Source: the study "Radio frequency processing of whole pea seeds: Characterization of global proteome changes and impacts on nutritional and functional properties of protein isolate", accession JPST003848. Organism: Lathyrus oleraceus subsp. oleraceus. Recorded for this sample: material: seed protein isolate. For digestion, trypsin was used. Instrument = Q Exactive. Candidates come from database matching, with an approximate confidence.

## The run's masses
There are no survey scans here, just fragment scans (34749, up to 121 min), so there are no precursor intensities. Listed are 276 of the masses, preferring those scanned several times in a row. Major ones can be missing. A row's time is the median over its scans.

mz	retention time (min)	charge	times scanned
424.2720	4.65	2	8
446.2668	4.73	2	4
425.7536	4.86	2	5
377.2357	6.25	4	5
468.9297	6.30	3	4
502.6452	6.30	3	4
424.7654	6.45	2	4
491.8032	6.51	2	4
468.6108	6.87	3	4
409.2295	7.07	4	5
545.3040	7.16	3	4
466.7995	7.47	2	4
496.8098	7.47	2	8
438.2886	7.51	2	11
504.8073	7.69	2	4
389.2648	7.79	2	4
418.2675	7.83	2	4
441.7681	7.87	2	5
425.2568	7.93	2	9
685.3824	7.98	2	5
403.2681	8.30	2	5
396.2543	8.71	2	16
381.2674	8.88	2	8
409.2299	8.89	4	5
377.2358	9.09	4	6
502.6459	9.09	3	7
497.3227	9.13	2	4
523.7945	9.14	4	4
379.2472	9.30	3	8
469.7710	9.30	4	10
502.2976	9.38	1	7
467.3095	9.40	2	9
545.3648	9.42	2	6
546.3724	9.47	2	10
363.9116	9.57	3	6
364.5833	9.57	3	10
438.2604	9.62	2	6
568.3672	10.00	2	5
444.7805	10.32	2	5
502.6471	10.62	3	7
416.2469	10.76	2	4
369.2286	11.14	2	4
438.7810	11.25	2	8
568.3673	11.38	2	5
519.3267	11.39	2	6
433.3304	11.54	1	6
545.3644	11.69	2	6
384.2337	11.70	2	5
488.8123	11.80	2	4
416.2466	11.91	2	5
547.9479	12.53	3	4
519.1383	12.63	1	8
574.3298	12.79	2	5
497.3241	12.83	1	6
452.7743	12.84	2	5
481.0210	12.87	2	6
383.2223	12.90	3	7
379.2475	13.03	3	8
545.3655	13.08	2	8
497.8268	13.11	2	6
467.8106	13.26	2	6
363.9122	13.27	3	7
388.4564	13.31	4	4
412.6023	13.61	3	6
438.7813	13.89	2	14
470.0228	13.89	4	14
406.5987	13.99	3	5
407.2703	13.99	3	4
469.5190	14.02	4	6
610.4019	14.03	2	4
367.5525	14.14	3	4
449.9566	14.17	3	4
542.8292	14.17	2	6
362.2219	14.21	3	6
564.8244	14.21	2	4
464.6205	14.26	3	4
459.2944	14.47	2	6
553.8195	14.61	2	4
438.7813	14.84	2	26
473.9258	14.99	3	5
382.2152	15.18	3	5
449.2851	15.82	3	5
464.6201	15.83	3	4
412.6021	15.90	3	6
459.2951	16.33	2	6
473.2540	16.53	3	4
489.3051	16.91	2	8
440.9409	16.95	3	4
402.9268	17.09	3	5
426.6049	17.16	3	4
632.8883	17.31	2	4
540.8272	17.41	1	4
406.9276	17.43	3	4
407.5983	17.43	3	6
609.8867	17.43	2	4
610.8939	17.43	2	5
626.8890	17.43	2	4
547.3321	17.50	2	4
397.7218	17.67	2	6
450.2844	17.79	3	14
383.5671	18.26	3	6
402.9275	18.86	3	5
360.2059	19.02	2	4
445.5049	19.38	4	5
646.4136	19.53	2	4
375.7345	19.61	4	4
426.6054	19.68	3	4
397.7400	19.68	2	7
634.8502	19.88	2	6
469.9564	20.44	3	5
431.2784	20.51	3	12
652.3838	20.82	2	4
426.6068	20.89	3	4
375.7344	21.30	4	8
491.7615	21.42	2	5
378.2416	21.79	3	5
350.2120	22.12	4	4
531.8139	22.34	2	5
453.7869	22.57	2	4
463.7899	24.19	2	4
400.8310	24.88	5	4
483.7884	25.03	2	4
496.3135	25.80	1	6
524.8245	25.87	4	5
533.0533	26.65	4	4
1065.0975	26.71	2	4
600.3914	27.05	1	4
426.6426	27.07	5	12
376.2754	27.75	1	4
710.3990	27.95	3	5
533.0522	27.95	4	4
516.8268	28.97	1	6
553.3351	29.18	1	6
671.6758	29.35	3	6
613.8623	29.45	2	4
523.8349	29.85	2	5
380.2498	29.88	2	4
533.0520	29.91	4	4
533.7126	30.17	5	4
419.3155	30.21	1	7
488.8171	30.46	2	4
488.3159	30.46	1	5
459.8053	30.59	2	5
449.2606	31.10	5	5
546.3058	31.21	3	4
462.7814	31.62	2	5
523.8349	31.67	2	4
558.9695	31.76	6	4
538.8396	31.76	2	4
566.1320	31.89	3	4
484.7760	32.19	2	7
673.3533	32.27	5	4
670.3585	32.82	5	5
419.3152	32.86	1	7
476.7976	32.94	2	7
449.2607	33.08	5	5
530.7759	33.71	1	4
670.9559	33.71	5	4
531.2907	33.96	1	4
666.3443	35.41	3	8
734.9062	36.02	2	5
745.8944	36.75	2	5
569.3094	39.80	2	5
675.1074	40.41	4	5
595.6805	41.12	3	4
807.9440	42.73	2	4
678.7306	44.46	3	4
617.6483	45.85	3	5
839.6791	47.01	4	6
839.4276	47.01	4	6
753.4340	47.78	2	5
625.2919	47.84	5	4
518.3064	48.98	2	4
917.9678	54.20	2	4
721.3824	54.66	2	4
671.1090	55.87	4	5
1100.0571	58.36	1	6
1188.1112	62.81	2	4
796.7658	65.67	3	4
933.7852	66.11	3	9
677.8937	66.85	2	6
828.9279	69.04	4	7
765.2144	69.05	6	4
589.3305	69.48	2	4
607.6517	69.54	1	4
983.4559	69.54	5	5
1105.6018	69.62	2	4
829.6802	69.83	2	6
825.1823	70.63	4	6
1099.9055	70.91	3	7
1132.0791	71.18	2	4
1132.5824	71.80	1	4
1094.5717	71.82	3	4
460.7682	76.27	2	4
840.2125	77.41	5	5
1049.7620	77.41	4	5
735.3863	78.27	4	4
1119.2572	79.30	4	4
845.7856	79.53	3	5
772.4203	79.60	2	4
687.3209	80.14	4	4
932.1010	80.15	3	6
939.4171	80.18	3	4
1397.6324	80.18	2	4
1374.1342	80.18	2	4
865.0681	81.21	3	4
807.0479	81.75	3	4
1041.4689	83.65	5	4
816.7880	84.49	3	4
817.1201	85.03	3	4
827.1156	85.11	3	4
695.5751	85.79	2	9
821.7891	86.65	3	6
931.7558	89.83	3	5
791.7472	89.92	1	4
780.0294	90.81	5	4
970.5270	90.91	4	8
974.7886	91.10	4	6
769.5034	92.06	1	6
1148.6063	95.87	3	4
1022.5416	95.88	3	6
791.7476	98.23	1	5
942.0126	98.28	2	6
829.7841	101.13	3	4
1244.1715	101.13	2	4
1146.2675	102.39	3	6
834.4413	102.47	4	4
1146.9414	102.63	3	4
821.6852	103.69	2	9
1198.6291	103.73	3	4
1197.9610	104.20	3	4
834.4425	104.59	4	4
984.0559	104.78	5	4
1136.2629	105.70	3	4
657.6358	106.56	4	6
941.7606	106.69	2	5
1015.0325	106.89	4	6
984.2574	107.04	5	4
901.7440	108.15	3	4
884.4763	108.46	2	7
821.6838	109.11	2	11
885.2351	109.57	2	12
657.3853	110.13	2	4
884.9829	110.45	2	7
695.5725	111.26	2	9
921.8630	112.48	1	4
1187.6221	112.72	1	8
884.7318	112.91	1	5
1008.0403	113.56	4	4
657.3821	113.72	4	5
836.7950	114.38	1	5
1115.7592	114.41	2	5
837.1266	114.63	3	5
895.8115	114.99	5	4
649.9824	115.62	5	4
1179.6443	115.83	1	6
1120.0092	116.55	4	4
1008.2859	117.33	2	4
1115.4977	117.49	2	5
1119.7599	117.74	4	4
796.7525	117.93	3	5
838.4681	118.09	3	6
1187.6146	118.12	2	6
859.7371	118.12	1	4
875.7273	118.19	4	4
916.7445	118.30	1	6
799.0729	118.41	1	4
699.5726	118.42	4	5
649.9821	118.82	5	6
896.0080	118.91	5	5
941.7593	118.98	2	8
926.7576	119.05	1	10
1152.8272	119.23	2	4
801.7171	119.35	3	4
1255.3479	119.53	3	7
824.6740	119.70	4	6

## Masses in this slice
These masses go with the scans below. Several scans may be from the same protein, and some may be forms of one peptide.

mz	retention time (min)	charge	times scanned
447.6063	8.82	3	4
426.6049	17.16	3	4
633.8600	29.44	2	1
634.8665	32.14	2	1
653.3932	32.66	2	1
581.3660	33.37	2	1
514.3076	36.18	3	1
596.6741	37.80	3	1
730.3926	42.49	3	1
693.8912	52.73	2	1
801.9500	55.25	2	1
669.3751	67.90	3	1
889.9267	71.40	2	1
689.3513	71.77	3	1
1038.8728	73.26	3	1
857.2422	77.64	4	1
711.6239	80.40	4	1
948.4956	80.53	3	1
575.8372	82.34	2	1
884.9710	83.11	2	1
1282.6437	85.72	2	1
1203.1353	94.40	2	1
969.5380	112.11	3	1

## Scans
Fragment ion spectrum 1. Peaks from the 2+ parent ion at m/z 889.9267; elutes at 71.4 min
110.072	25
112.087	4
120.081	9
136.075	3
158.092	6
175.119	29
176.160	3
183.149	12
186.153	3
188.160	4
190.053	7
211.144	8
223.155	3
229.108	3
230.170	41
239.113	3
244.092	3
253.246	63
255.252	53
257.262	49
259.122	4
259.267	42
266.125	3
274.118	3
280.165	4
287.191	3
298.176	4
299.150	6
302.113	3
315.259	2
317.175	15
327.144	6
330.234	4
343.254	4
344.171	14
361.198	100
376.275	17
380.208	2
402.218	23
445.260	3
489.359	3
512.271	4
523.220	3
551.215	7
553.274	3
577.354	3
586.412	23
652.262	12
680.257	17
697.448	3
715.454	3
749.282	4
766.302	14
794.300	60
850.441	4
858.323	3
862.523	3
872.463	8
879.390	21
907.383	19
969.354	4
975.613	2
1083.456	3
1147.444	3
Explained peaks:
175.119: y1 +R
361.198: y2 +W
872.463: y7
287.191: b1 +[+229.1629]-G
402.218: b2 +D
551.215: b3 +C[+45.9877]
680.257: b4 +E
794.300: b5 +N
907.383: b6 +L
158.092: y1-NH3
344.171: y2-NH3
523.220: a3
652.262: a4
766.302: a5
879.390: a6
280.165: internal-PLS-H2O
298.176: internal-PLS
512.271: internal-PLSVD
112.087: immonium R-NH3
230.170: whole tag
ID: [+229.1629]-GDC[+45.9877]ENLPLSVDWR (fairly high)
Protein: Uncharacterized protein (KIW84_071809, A0A9D4VK09)

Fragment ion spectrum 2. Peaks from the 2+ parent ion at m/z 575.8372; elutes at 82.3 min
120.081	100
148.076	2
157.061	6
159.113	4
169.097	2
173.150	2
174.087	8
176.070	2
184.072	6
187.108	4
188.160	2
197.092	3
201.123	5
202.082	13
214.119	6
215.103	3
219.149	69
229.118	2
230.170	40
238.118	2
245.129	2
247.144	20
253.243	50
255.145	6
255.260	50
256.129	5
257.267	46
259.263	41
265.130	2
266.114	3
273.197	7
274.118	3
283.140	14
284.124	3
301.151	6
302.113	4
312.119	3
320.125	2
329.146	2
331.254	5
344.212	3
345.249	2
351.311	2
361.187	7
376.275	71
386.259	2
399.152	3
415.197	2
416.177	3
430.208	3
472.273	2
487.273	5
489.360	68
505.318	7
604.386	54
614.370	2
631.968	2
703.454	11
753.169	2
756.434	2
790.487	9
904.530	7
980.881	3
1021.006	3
Explained peaks: no ion series assigned
ID: unassigned

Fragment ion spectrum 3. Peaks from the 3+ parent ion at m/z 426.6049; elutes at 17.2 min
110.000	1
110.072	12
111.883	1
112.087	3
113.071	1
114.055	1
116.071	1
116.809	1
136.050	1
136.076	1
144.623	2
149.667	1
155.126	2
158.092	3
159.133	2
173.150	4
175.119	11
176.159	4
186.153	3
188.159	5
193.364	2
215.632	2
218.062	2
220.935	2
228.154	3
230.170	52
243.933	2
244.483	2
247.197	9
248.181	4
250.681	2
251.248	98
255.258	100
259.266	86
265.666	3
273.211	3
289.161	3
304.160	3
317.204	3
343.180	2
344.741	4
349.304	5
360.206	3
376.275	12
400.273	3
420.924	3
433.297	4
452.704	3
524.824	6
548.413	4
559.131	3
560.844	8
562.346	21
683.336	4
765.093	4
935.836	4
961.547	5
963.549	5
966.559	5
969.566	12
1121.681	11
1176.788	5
Explained peaks: no ion series assigned
ID: unassigned

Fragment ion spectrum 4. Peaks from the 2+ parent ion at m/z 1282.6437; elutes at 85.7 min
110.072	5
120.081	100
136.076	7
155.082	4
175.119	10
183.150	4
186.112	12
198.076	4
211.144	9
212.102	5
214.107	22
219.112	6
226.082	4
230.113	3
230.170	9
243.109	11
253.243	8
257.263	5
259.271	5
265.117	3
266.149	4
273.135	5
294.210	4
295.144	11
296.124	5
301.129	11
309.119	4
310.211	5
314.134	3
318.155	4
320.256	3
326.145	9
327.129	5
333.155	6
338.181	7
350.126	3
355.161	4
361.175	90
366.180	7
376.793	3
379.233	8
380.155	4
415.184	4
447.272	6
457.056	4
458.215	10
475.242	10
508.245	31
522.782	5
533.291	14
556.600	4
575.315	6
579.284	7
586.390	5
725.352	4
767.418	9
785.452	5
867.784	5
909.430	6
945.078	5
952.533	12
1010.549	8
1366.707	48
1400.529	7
Explained peaks: no ion series assigned
ID: no peptide assigned

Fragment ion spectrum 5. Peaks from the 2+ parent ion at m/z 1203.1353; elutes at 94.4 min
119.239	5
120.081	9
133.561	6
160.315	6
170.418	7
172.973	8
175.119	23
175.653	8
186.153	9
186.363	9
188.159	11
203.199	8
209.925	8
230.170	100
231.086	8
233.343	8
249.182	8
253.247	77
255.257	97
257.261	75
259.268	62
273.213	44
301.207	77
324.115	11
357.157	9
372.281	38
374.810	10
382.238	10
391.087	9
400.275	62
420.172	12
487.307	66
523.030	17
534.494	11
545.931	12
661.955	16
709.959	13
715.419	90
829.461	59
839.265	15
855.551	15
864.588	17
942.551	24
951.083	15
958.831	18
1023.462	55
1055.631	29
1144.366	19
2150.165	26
Explained peaks:
175.119: y1 +R
324.115: y2 +C[+45.9877]
1023.462: y9
301.207: b1 +[+229.1629]-A
400.275: b2 +V
487.307: b3 +S
715.419: b5 +ID
829.461: b6 +N
942.551: b7 +L
1055.631: b8 +L
420.172: y3-NH3
273.213: a1
372.281: a2
230.170: whole tag
ID: [+229.1629]-AVSIDNLLVLDGSEEALLC[+45.9877]R (fairly high)
Protein: Uncharacterized protein (KIW84_071809, A0A9D4VK09)

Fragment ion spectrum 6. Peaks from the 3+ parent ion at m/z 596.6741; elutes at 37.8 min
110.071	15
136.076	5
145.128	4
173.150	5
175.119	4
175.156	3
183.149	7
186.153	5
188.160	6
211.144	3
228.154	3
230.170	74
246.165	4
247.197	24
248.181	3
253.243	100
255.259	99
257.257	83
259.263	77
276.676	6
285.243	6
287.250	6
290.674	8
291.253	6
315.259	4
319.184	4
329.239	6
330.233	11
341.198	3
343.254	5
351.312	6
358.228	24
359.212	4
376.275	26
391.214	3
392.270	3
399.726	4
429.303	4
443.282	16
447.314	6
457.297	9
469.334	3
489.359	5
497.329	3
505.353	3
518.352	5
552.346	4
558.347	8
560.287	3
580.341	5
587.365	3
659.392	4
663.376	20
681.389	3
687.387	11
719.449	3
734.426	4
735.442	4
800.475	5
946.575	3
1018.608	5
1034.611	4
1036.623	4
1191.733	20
Explained peaks:
376.275: y1 +K(+229.16)
447.314: y2 +A
518.352: y3 +A
734.426: y5 +SE
329.239: b1 +(+229.16)-V
443.282: b2 +N
580.341: b3 +H
290.674: b3 2+
681.389: b4 +T
341.198: b4 2+
429.303: y2-H2O
663.376: b4-H2O
552.346: a3
110.071: immonium H
136.076: immonium Y
230.170: whole tag
ID: (+229.16)-VNHTYPLSEAAK(+229.16) (high)
Protein: Probable quinone oxidoreductase (KIW84_076259, A0A9D4VXP2)

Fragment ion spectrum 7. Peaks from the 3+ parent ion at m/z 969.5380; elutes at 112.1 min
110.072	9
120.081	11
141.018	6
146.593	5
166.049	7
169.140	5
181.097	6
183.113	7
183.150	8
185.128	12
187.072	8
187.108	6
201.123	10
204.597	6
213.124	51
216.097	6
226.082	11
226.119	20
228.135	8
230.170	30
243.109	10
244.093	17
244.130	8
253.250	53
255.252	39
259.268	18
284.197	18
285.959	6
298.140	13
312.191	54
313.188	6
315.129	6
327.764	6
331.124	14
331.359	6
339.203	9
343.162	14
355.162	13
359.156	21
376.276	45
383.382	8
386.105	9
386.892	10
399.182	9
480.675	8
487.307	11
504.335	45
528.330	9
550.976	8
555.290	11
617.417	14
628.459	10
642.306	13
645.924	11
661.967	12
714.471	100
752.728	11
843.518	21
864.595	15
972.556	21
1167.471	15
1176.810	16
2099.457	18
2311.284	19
Explained peaks:
376.276: y1 +K(+229.16)
504.335: y2 +Q
617.417: y3 +L
714.471: y4 +P
843.518: y5 +E
972.556: y6 +E
213.124: b2 +(+42.01)-GI
312.191: b3 +V
642.306: b6 +SQD
487.307: y2-NH3
185.128: a2
284.197: a3
313.188: internal-LQA
315.129: internal-QDA
331.124: internal-SQD
339.203: internal-PLQ
343.162: internal-VDQ
230.170: whole tag
ID: (+42.01)-GIVSQDALNQLQALVDQVEEPLQK(+229.16) (fairly high)
Protein: CRAL-TRIO domain-containing protein (KIW84_014733, A0A9D5BP81)

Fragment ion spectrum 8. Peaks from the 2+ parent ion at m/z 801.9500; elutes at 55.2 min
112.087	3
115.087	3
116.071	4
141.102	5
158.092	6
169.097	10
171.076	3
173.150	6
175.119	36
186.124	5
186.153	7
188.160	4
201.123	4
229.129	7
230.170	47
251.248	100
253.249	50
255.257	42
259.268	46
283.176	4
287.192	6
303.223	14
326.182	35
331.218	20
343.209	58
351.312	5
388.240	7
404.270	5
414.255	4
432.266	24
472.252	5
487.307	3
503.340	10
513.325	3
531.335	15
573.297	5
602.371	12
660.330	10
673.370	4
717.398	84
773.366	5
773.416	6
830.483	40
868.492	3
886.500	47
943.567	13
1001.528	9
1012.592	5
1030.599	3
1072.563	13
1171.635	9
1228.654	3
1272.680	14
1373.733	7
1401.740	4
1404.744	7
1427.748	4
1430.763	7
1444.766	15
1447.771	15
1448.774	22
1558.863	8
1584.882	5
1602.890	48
Explained peaks:
175.119: y1 +R
343.209: y3 +PA
472.252: y4 +E
573.297: y5 +T
660.330: y6 +S
773.416: y7 +I
886.500: y8 +L
1001.528: y9 +D
1072.563: y10 +A
1171.635: y11 +V
1272.680: y12 +T
331.218: b1 +(+229.16)-T
432.266: b2 +T
531.335: b3 +V
602.371: b4 +A
717.398: b5 +D
830.483: b6 +L
943.567: b7 +I
1030.599: b8 +S
158.092: y1-NH3
229.129: y2-NH3
326.182: y3-NH3
868.492: y8-H2O
414.255: b2-H2O
513.325: b3-H2O
1012.592: b8-H2O
303.223: a1
404.270: a2
503.340: a3
1602.890: parent
141.102: internal-PA-CO
169.097: internal-PA
201.123: internal-TV
112.087: immonium R-NH3
230.170: whole tag
ID: (+229.16)-TTVADLISTEPAR (high)
Protein: Dehydrin (KIW84_050148, A0A9D4WGN3)

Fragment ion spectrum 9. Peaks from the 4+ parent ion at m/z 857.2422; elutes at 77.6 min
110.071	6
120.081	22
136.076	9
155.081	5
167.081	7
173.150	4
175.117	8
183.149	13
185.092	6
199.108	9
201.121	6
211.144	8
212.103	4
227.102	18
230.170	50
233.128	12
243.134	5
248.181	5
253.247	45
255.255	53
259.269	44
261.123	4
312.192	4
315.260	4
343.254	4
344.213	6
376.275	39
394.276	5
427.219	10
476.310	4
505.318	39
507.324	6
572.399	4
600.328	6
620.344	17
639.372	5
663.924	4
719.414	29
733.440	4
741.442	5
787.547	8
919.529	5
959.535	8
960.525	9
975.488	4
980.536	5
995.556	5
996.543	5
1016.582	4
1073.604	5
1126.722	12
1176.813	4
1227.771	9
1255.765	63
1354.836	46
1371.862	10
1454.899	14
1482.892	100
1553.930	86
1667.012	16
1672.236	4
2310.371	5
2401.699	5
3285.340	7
Explained peaks:
376.275: y1 +K(+229.16)
505.318: y2 +E
620.344: y3 +D
719.414: y4 +V
919.529: y6 +SI
1016.582: y7 +P
1073.604: y8 +G
787.547: b3 +(+229.16)-SIK(+229.16)
394.276: b3 2+
507.324: b5 2+ +PE
1126.722: b6 +L
1255.765: b7 +E
1354.836: b8 +V
1482.892: b9 +Q
1553.930: b10 +A
1667.012: b11 +I
733.440: b9-NH3 2+
1227.771: a7
1454.899: a9
155.081: internal-GP
167.081: internal-PS-H2O
183.149: internal-IP-CO
185.092: internal-PS
199.108: internal-PE-CO
211.144: internal-IP
227.102: internal-PE
233.128: internal-PY-CO
243.134: internal-EL
261.123: internal-PY
312.192: internal-PIT
427.219: internal-PITD
136.076: immonium Y
230.170: whole tag
ID: (+229.16)-SIK(+229.16)PELEVQAIPITDPYGPSIVDEK(+229.16) (high)
Protein: Cytidyltransferase-like domain-containing protein (KIW84_024595, A0A9D4YHA1)

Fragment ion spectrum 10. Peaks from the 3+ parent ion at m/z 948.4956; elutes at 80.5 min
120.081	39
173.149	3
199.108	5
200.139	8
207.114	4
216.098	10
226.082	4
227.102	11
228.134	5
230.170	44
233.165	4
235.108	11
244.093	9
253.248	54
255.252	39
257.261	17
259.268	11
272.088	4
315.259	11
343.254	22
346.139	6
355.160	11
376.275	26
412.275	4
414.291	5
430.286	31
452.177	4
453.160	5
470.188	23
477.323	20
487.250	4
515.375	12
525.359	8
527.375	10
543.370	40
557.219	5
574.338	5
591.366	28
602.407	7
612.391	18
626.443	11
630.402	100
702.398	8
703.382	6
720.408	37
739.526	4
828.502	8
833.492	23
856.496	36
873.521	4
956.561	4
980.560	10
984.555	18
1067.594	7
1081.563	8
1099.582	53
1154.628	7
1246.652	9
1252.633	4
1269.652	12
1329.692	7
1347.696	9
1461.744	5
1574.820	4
Explained peaks:
376.275: y1 +K(+229.16)
477.323: y2 +T
591.366: y3 +N
720.408: y4 +E
833.492: y5 +I
980.560: y6 +F
1067.594: y7 +S
1154.628: y8 +S
1269.652: y9 +D
343.254: b1 +(+229.16)-I
430.286: b2 +S
543.370: b3 +I
630.402: b4 +S
856.496: b6 +PE
984.555: b7 +Q
1099.582: b8 +D
1246.652: b9 +F
1347.696: b10 +T
1461.744: b11 +N
1574.820: b12 +I
574.338: y3-NH3
702.398: y4-H2O
703.382: y4-NH3
1252.633: y9-NH3
412.275: b2-H2O
525.359: b3-H2O
612.391: b4-H2O
1081.563: b8-H2O
1329.692: b10-H2O
315.259: a1
515.375: a3
602.407: a4
828.502: a6
956.561: a7
199.108: internal-PE-CO
200.139: internal-NI-CO
207.114: internal-SF-CO
216.098: internal-TN
227.102: internal-PE
228.134: internal-NI
235.108: internal-SF
244.093: internal-QD
355.160: internal-PEQ
470.188: internal-PEQD
120.081: immonium F
230.170: whole tag
ID: (+229.16)-ISISPEQDFTNIDSSFIENTK(+229.16) (high)
Protein: TMEM205-like domain-containing protein (KIW84_074683, A0A9D4ZYX6)

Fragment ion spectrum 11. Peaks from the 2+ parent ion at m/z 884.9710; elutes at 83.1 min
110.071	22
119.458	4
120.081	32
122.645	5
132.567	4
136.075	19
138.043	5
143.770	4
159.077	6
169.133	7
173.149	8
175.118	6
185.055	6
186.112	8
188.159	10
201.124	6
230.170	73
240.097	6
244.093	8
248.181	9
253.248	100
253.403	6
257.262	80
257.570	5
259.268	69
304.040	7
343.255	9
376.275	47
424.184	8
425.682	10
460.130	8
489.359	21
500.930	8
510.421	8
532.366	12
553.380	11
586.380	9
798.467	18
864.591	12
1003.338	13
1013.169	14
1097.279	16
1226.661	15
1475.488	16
Explained peaks: no ion series assigned
ID: no confident match

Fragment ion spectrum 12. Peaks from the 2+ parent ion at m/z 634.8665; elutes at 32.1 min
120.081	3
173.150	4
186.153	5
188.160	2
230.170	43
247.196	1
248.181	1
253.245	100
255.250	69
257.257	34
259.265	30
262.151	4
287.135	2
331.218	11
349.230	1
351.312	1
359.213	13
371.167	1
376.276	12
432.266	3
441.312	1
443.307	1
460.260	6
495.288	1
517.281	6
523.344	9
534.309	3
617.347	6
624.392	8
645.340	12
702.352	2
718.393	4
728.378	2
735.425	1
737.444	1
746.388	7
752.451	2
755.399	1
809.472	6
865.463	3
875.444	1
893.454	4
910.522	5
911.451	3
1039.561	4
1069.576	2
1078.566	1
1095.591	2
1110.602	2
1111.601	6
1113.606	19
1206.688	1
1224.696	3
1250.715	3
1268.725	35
Explained peaks:
376.276: y1 +K(+229.16)
523.344: y2 +F
624.392: y3 +T
752.451: y4 +Q
809.472: y5 +G
910.522: y6 +T
359.213: b1 +(+229.16)-E
460.260: b2 +T
517.281: b3 +G
645.340: b4 +Q
746.388: b5 +T
893.454: b6 +F
735.425: y4-NH3
728.378: b5-H2O
875.444: b6-H2O
331.218: a1
432.266: a2
617.347: a4
718.393: a5
865.463: a6
1268.725: parent
287.135: internal-TGQ
120.081: immonium F
230.170: whole tag
ID: (+229.16)-ETGQTFK(+229.16) (high)
Protein: TMEM205-like domain-containing protein (KIW84_074683, A0A9D4ZYX6)

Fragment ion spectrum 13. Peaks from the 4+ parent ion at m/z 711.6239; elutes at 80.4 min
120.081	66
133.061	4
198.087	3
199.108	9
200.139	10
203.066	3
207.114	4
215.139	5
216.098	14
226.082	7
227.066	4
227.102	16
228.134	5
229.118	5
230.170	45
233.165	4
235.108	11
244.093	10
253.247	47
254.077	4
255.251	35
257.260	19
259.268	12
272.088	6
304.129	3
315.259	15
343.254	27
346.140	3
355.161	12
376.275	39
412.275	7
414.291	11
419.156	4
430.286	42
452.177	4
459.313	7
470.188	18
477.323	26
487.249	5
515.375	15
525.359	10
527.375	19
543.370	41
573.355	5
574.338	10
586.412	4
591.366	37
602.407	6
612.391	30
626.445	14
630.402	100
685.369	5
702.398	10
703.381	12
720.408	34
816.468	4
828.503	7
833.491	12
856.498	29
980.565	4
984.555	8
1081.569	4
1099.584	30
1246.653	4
Same neutral mass as scan 10, in a different charge state and at about the same time. Shared peaks include scan 10's b8, b9, y1, y2, y3, y4, y5 and y6.
Explained peaks:
376.275: y1 +K(+229.16)
477.323: y2 +T
591.366: y3 +N
720.408: y4 +E
833.491: y5 +I
980.565: y6 +F
343.254: b1 +(+229.16)-I
430.286: b2 +S
543.370: b3 +I
630.402: b4 +S
856.498: b6 +PE
984.555: b7 +Q
1099.584: b8 +D
1246.653: b9 +F
459.313: y2-H2O
573.355: y3-H2O
574.338: y3-NH3
702.398: y4-H2O
703.381: y4-NH3
816.468: y5-NH3
412.275: b2-H2O
525.359: b3-H2O
612.391: b4-H2O
1081.569: b8-H2O
315.259: a1
515.375: a3
602.407: a4
828.503: a6
198.087: internal-TN-H2O
199.108: internal-PE-CO
200.139: internal-NI-CO
203.066: internal-DS
207.114: internal-SF-CO
216.098: internal-TN
227.102: internal-PE
228.134: internal-NI
229.118: internal-ID
235.108: internal-SF
244.093: internal-QD
355.161: internal-PEQ
470.188: internal-PEQD
120.081: immonium F
230.170: whole tag
ID: (+229.16)-ISISPEQDFTNIDSSFIENTK(+229.16) (high)
Protein: TMEM205-like domain-containing protein (KIW84_074683, A0A9D4ZYX6)

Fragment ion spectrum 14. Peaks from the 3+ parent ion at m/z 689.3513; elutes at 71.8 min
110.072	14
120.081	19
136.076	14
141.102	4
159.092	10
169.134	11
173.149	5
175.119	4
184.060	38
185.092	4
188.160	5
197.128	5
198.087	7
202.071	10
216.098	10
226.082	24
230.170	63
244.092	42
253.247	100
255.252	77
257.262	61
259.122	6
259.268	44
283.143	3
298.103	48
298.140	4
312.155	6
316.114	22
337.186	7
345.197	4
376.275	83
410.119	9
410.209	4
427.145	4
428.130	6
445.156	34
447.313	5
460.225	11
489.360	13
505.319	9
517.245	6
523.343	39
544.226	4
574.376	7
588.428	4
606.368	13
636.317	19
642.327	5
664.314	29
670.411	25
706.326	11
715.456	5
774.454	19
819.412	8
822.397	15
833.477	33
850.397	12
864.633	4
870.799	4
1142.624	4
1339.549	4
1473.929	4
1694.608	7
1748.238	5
Explained peaks:
376.275: y1 +K(+229.16)
505.319: y2 +E
606.368: y3 +T
774.454: y5 +PA
345.197: b1 +(+229.16)-D
460.225: b2 +D
517.245: b3 +G
664.314: b4 +F
850.397: b5 +W
636.317: a4
822.397: a5
120.081: immonium F
159.092: immonium W
230.170: whole tag
ID: (+229.16)-DDGFWMPVDPATEK(+229.16) (high)
Protein: Eukaryotic translation initiation factor 3 subunit B (KIW84_051174, A0A9D4WLU4)

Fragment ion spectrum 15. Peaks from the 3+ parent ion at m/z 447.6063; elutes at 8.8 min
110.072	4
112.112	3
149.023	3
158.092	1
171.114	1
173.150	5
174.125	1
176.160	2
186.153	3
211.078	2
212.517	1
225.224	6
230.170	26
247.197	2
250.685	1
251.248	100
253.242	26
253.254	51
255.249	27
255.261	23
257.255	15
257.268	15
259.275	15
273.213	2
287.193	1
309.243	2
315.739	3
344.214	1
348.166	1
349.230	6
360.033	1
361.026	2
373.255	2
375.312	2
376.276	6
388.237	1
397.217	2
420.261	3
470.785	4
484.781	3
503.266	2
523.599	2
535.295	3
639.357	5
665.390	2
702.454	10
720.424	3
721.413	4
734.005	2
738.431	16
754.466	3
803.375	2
Explained peaks:
373.255: y3 +VVR
639.357: y5 +HE
702.454: b2 +(+229.16)-K(+229.16)D
420.261: b3 2+ +H
484.781: b4 2+ +E
158.092: y1-NH3
110.072: immonium H
230.170: whole tag
ID: (+229.16)-K(+229.16)DHEVVR (very low)
Protein: TMEM205-like domain-containing protein (KIW84_074683, A0A9D4ZYX6), if the peptide is right

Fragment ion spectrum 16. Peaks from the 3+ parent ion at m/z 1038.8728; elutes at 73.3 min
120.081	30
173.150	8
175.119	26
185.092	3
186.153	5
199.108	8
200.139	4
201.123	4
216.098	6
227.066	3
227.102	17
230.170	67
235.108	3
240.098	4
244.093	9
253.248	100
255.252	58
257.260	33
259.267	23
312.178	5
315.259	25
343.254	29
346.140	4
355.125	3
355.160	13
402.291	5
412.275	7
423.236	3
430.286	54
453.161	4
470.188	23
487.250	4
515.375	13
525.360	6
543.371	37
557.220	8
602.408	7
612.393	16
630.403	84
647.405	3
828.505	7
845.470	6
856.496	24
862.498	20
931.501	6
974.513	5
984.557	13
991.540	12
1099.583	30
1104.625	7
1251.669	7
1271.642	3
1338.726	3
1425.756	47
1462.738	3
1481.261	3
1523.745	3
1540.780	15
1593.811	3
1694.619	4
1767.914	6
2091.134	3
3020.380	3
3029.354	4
Against scan 13, the neutral mass is about 271.13 Da heavier. Recurring here: scan 13's b1, b2, b3, b4, b6, b7 and b8. Moved by the same mass: that scan's y1 to 647.405 (y3 here), y3 to 862.498 (y5 here), y4 to 991.540 (y6 here), y5 to 1104.625 (y7 here).
Explained peaks:
175.119: y1 +R
647.405: y3 +K(+229.16)D
862.498: y5 +NT
991.540: y6 +E
1104.625: y7 +I
1338.726: y9 +SF
1425.756: y10 +S
1540.780: y11 +D
1767.914: y13 +NI
343.254: b1 +(+229.16)-I
430.286: b2 +S
543.371: b3 +I
630.403: b4 +S
856.496: b6 +PE
984.557: b7 +Q
1099.583: b8 +D
845.470: y5-NH3
423.236: y5-NH3 2+
974.513: y6-NH3
1523.745: y11-NH3
412.275: b2-H2O
525.360: b3-H2O
612.393: b4-H2O
315.259: a1
402.291: a2
515.375: a3
602.408: a4
828.505: a6
185.092: internal-SP
199.108: internal-PE-CO
201.123: internal-SI
216.098: internal-TN
227.102: internal-PE
235.108: internal-SF
244.093: internal-QD
355.160: internal-PEQ
470.188: internal-PEQD
120.081: immonium F
230.170: whole tag
ID: (+229.16)-ISISPEQDFTNIDSSFIENTK(+229.16)DR (high)
Protein: TMEM205-like domain-containing protein (KIW84_074683, A0A9D4ZYX6)

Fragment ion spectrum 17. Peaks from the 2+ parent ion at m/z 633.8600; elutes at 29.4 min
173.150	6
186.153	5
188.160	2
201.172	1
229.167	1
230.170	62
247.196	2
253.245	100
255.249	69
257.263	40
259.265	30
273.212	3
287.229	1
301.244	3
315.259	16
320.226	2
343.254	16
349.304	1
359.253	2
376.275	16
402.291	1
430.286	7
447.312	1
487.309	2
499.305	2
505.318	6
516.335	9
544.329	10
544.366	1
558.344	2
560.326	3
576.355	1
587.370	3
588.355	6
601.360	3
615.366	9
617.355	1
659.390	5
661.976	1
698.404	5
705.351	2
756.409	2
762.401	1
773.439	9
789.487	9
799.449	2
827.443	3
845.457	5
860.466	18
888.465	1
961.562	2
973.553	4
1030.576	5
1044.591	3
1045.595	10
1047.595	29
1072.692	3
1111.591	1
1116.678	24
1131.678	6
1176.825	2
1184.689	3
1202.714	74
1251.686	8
Explained peaks:
376.275: y1 +K(+229.16)
505.318: y2 +E
343.254: b1 +(+229.16)-I
430.286: b2 +S
544.329: b3 +N
615.366: b4 +A
762.401: b5 +M(+15.99)
359.253: y1-NH3
487.309: y2-H2O
588.355: y3-CH4SO
659.390: y4-CH4SO
773.439: y5-CH4SO
860.466: y6-CH4SO
698.404: b5-CH4SO
827.443: b6-CH4SO
315.259: a1
402.291: a2
516.335: a3
587.370: a4
230.170: whole tag
ID: (+229.16)-ISNAM(+15.99)EK(+229.16) (fairly high)
Protein: TMEM205-like domain-containing protein (KIW84_074683, A0A9D4ZYX6)

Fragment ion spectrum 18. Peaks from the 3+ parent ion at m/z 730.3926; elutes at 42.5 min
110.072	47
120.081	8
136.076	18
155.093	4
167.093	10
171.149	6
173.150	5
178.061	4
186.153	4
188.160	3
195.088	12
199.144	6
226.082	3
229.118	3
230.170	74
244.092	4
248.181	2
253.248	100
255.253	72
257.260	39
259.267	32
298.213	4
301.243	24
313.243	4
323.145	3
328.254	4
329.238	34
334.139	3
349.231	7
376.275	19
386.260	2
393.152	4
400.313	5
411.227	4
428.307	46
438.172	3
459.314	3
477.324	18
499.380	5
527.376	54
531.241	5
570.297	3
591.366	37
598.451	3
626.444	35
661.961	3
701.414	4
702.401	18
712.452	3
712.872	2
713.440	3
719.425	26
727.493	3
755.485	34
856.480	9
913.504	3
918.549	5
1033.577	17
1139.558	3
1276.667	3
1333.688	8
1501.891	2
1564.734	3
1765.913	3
Explained peaks:
376.275: y1 +K(+229.16)
477.324: y2 +T
591.366: y3 +N
719.425: y4 +Q
856.480: y5 +H
913.504: y6 +G
329.238: b1 +(+229.16)-V
428.307: b2 +V
527.376: b3 +V
626.444: b4 +V
755.485: b5 +E
918.549: b6 +Y
1033.577: b7 +D
1276.667: b9 +QD
1333.688: b10 +G
459.314: y2-H2O
701.414: y4-H2O
702.401: y4-NH3
1139.558: y8-NH3
301.243: a1
400.313: a2
499.380: a3
598.451: a4
727.493: a5
167.093: internal-GH-CO
171.149: internal-VV-CO
195.088: internal-GH
199.144: internal-VV
229.118: internal-VE
244.092: internal-DQ
298.213: internal-VVV
323.145: internal-GHQ
438.172: internal-QDGH
110.072: immonium H
136.076: immonium Y
230.170: whole tag
ID: (+229.16)-VVVVEYDQDGHQNTK(+229.16) (high)
Protein: TMEM205-like domain-containing protein (KIW84_074683, A0A9D4ZYX6)

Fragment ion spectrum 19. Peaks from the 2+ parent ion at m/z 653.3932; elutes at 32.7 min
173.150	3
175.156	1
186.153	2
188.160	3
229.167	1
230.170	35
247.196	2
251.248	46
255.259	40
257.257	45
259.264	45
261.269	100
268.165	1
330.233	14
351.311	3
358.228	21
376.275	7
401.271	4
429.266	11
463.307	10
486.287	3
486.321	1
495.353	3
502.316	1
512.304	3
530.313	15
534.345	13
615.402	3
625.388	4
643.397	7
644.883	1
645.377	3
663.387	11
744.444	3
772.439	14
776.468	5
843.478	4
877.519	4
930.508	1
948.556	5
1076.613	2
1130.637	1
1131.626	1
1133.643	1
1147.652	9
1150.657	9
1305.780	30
Explained peaks:
376.275: y1 +K(+229.16)
463.307: y2 +S
534.345: y3 +A
663.387: y4 +E
776.468: y5 +I
877.519: y6 +T
948.556: y7 +A
358.228: b1 +(+229.16)-Q
429.266: b2 +A
530.313: b3 +T
643.397: b4 +I
772.439: b5 +E
843.478: b6 +A
930.508: b7 +S
645.377: y4-H2O
512.304: b3-H2O
625.388: b4-H2O
330.233: a1
401.271: a2
502.316: a3
615.402: a4
744.444: a5
644.883: parent-NH3 2+
1305.780: parent
230.170: whole tag
ID: (+229.16)-QATIEASK(+229.16) (high)
Protein: Glycine-rich protein (KIW84_020940, A0A9D5B8M5)

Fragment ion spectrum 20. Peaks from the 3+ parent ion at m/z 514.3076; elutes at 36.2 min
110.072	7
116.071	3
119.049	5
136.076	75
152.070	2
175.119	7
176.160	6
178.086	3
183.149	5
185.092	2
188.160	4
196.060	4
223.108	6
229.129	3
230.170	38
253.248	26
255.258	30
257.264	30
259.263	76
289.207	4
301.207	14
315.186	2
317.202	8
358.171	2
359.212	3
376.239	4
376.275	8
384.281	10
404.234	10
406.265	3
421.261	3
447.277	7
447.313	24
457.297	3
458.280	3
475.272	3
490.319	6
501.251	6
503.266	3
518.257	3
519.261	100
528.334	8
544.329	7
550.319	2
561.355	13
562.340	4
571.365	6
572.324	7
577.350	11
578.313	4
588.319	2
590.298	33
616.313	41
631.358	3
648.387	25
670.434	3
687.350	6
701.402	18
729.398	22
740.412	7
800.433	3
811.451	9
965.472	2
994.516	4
Explained peaks:
376.275: y1 +K(+229.16)
447.313: y2 +A
562.340: y3 +D
359.212: b1 +(+229.16)-E
458.280: b2 +V
571.365: b3 +L
670.434: b4 +V
544.329: y3-H2O
110.072: immonium H
230.170: whole tag
ID: (+229.16)-EVLVATHDAK(+229.16) (fairly high)
Protein: FG-GAP repeat-containing protein (KIW84_024563, A0A9D4YGV3)

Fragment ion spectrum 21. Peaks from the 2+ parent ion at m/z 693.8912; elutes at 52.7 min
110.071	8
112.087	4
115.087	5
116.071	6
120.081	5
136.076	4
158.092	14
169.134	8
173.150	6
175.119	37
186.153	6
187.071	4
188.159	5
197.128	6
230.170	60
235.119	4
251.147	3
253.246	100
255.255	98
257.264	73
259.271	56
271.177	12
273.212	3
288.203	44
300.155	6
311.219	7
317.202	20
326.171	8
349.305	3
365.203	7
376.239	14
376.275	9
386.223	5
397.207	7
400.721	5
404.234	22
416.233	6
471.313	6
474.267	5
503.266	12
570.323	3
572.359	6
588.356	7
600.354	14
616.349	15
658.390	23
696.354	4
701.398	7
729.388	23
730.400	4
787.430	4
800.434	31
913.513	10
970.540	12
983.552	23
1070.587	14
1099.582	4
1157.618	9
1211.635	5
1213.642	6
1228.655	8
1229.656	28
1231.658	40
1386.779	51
Explained peaks:
175.119: y1 +R
288.203: y2 +L
474.267: y4 +GE
658.390: y6 +AL
787.430: y7 +E
983.552: y9 +PV
1070.587: y10 +S
317.202: b1 +(+229.16)-S
404.234: b2 +S
600.354: b4 +PV
800.434: b6 +EA
913.513: b7 +L
970.540: b8 +G
1099.582: b9 +E
158.092: y1-NH3
271.177: y2-NH3
570.323: y5-NH3
386.223: b2-H2O
376.239: a2
572.359: a4
1386.779: parent
300.155: internal-VEA
326.171: internal-PVE
397.207: internal-PVEA
112.087: immonium R-NH3
230.170: whole tag
ID: (+229.16)-SSPVEALGELR (high)
Protein: hydroxyacylglutathione hydrolase (KIW84_021973, A0A9D5B4P6)

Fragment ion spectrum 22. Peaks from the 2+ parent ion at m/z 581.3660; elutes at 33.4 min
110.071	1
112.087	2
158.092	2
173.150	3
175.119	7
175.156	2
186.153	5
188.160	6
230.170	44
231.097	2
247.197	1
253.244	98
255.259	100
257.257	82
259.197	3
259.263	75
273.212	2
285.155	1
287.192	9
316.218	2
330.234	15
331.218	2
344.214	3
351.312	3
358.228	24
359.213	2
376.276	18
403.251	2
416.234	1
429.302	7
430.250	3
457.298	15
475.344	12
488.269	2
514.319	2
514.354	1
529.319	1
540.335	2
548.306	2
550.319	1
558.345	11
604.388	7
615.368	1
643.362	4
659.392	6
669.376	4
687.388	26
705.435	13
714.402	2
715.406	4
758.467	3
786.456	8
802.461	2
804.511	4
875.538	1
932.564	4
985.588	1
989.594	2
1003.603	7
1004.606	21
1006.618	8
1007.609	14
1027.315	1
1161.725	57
Explained peaks:
376.276: y1 +K(+229.16)
475.344: y2 +V
604.388: y3 +E
705.435: y4 +T
804.511: y5 +V
875.538: y6 +A
287.192: b1 +(+229.16)-G
358.228: b2 +A
457.298: b3 +V
558.345: b4 +T
687.388: b5 +E
786.456: b6 +V
344.214: y4-H2O 2+
540.335: b4-H2O
669.376: b5-H2O
259.197: a1
330.234: a2
429.302: a3
659.392: a5
758.467: a6
1161.725: parent
230.170: whole tag
ID: (+229.16)-GAVTEVK(+229.16) (high)
Protein: Uncharacterized protein (KIW84_071809, A0A9D4VK09)

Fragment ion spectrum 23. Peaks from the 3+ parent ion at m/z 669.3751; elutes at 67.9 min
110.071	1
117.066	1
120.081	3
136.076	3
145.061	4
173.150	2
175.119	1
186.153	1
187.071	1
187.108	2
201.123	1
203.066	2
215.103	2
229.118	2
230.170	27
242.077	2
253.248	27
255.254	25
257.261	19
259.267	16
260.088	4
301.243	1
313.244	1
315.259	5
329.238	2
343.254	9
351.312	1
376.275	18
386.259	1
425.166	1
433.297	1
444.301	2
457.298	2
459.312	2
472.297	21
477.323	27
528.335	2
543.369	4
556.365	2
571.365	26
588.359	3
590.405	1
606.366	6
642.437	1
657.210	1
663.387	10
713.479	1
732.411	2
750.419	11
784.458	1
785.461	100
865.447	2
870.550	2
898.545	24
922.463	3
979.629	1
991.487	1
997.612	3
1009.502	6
Explained peaks:
376.275: y1 +K(+229.16)
477.323: y2 +T
606.366: y3 +E
663.387: y4 +G
750.419: y5 +S
865.447: y6 +D
922.463: y7 +G
1009.502: y8 +S
343.254: b1 +(+229.16)-I
472.297: b2 +E
571.365: b3 +V
785.461: b5 +VD
898.545: b6 +L
997.612: b7 +V
459.312: y2-H2O
588.359: y3-H2O
732.411: y5-H2O
991.487: y8-H2O
315.259: a1
444.301: a2
543.369: a3
870.550: a6
117.066: internal-SG-CO
145.061: internal-SG
187.071: internal-GE
187.108: internal-VS
201.123: internal-EV-CO
203.066: internal-DS
215.103: internal-VD
229.118: internal-EV
242.077: internal-SGD-H2O
260.088: internal-SGD
230.170: whole tag
ID: (+229.16)-IEVVDLVSGDSGETK(+229.16) (high)
Protein: Cytidyltransferase-like domain-containing protein (KIW84_024595, A0A9D4YHA1)

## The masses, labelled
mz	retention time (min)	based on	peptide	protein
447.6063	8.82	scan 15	(+229.16)-K(+229.16)DHEVVR (only a guess)	TMEM205-like domain-containing protein (A0A9D4ZYX6), if the peptide is right
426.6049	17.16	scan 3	not assigned	-
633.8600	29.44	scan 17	(+229.16)-ISNAM(+15.99)EK(+229.16)	TMEM205-like domain-containing protein (A0A9D4ZYX6)
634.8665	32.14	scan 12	(+229.16)-ETGQTFK(+229.16)	TMEM205-like domain-containing protein (A0A9D4ZYX6)
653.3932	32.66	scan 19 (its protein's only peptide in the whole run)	(+229.16)-QATIEASK(+229.16)	Glycine-rich protein (A0A9D5B8M5) (rests on one peptide)
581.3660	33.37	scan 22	(+229.16)-GAVTEVK(+229.16)	Uncharacterized protein (A0A9D4VK09)
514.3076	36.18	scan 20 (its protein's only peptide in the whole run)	(+229.16)-EVLVATHDAK(+229.16)	FG-GAP repeat-containing protein (A0A9D4YGV3) (rests on one peptide)
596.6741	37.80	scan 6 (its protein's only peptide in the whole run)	(+229.16)-VNHTYPLSEAAK(+229.16)	Probable quinone oxidoreductase (A0A9D4VXP2) (rests on one peptide)
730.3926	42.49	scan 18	(+229.16)-VVVVEYDQDGHQNTK(+229.16)	TMEM205-like domain-containing protein (A0A9D4ZYX6)
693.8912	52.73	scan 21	(+229.16)-SSPVEALGELR	hydroxyacylglutathione hydrolase (A0A9D5B4P6)
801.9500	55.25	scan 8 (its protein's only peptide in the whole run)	(+229.16)-TTVADLISTEPAR	Dehydrin (A0A9D4WGN3) (rests on one peptide)
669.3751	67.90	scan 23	(+229.16)-IEVVDLVSGDSGETK(+229.16)	Cytidyltransferase-like domain-containing protein (A0A9D4YHA1)
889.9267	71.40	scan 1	[+229.1629]-GDC[+45.9877]ENLPLSVDWR	Uncharacterized protein (A0A9D4VK09)
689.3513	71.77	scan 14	(+229.16)-DDGFWMPVDPATEK(+229.16)	Eukaryotic translation initiation factor 3 subunit B (A0A9D4WLU4)
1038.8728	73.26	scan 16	(+229.16)-ISISPEQDFTNIDSSFIENTK(+229.16)DR	TMEM205-like domain-containing protein (A0A9D4ZYX6)
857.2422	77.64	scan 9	(+229.16)-SIK(+229.16)PELEVQAIPITDPYGPSIVDEK(+229.16)	Cytidyltransferase-like domain-containing protein (A0A9D4YHA1)
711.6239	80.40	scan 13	(+229.16)-ISISPEQDFTNIDSSFIENTK(+229.16)	TMEM205-like domain-containing protein (A0A9D4ZYX6)
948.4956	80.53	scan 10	(+229.16)-ISISPEQDFTNIDSSFIENTK(+229.16)	TMEM205-like domain-containing protein (A0A9D4ZYX6)
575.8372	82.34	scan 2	not assigned	-
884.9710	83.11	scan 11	not assigned	-
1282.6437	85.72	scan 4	not assigned	-
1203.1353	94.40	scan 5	[+229.1629]-AVSIDNLLVLDGSEEALLC[+45.9877]R	Uncharacterized protein (A0A9D4VK09)
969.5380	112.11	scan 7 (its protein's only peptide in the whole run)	(+42.01)-GIVSQDALNQLQALVDQVEEPLQK(+229.16)	CRAL-TRIO domain-containing protein (A0A9D5BP81) (rests on one peptide)

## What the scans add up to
- Scans 1, 5 and 22: 3 peptides of Uncharacterized protein (KIW84_071809, A0A9D4VK09). These scans cover residues 133-145, 148-154 and 240-259 of its 361 residues.
- Scans 9 and 23: 2 peptides of Cytidyltransferase-like domain-containing protein (KIW84_024595, A0A9D4YHA1). These scans cover residues 85-109 and 140-154 of its 178 residues.
- Scans 10, 12, 13, 16, 17 and 18: 5 peptides of TMEM205-like domain-containing protein (KIW84_074683, A0A9D4ZYX6). These scans cover residues 131-168, 219-225 and 297-303 of its 539 residues. Scan 15 may belong here too.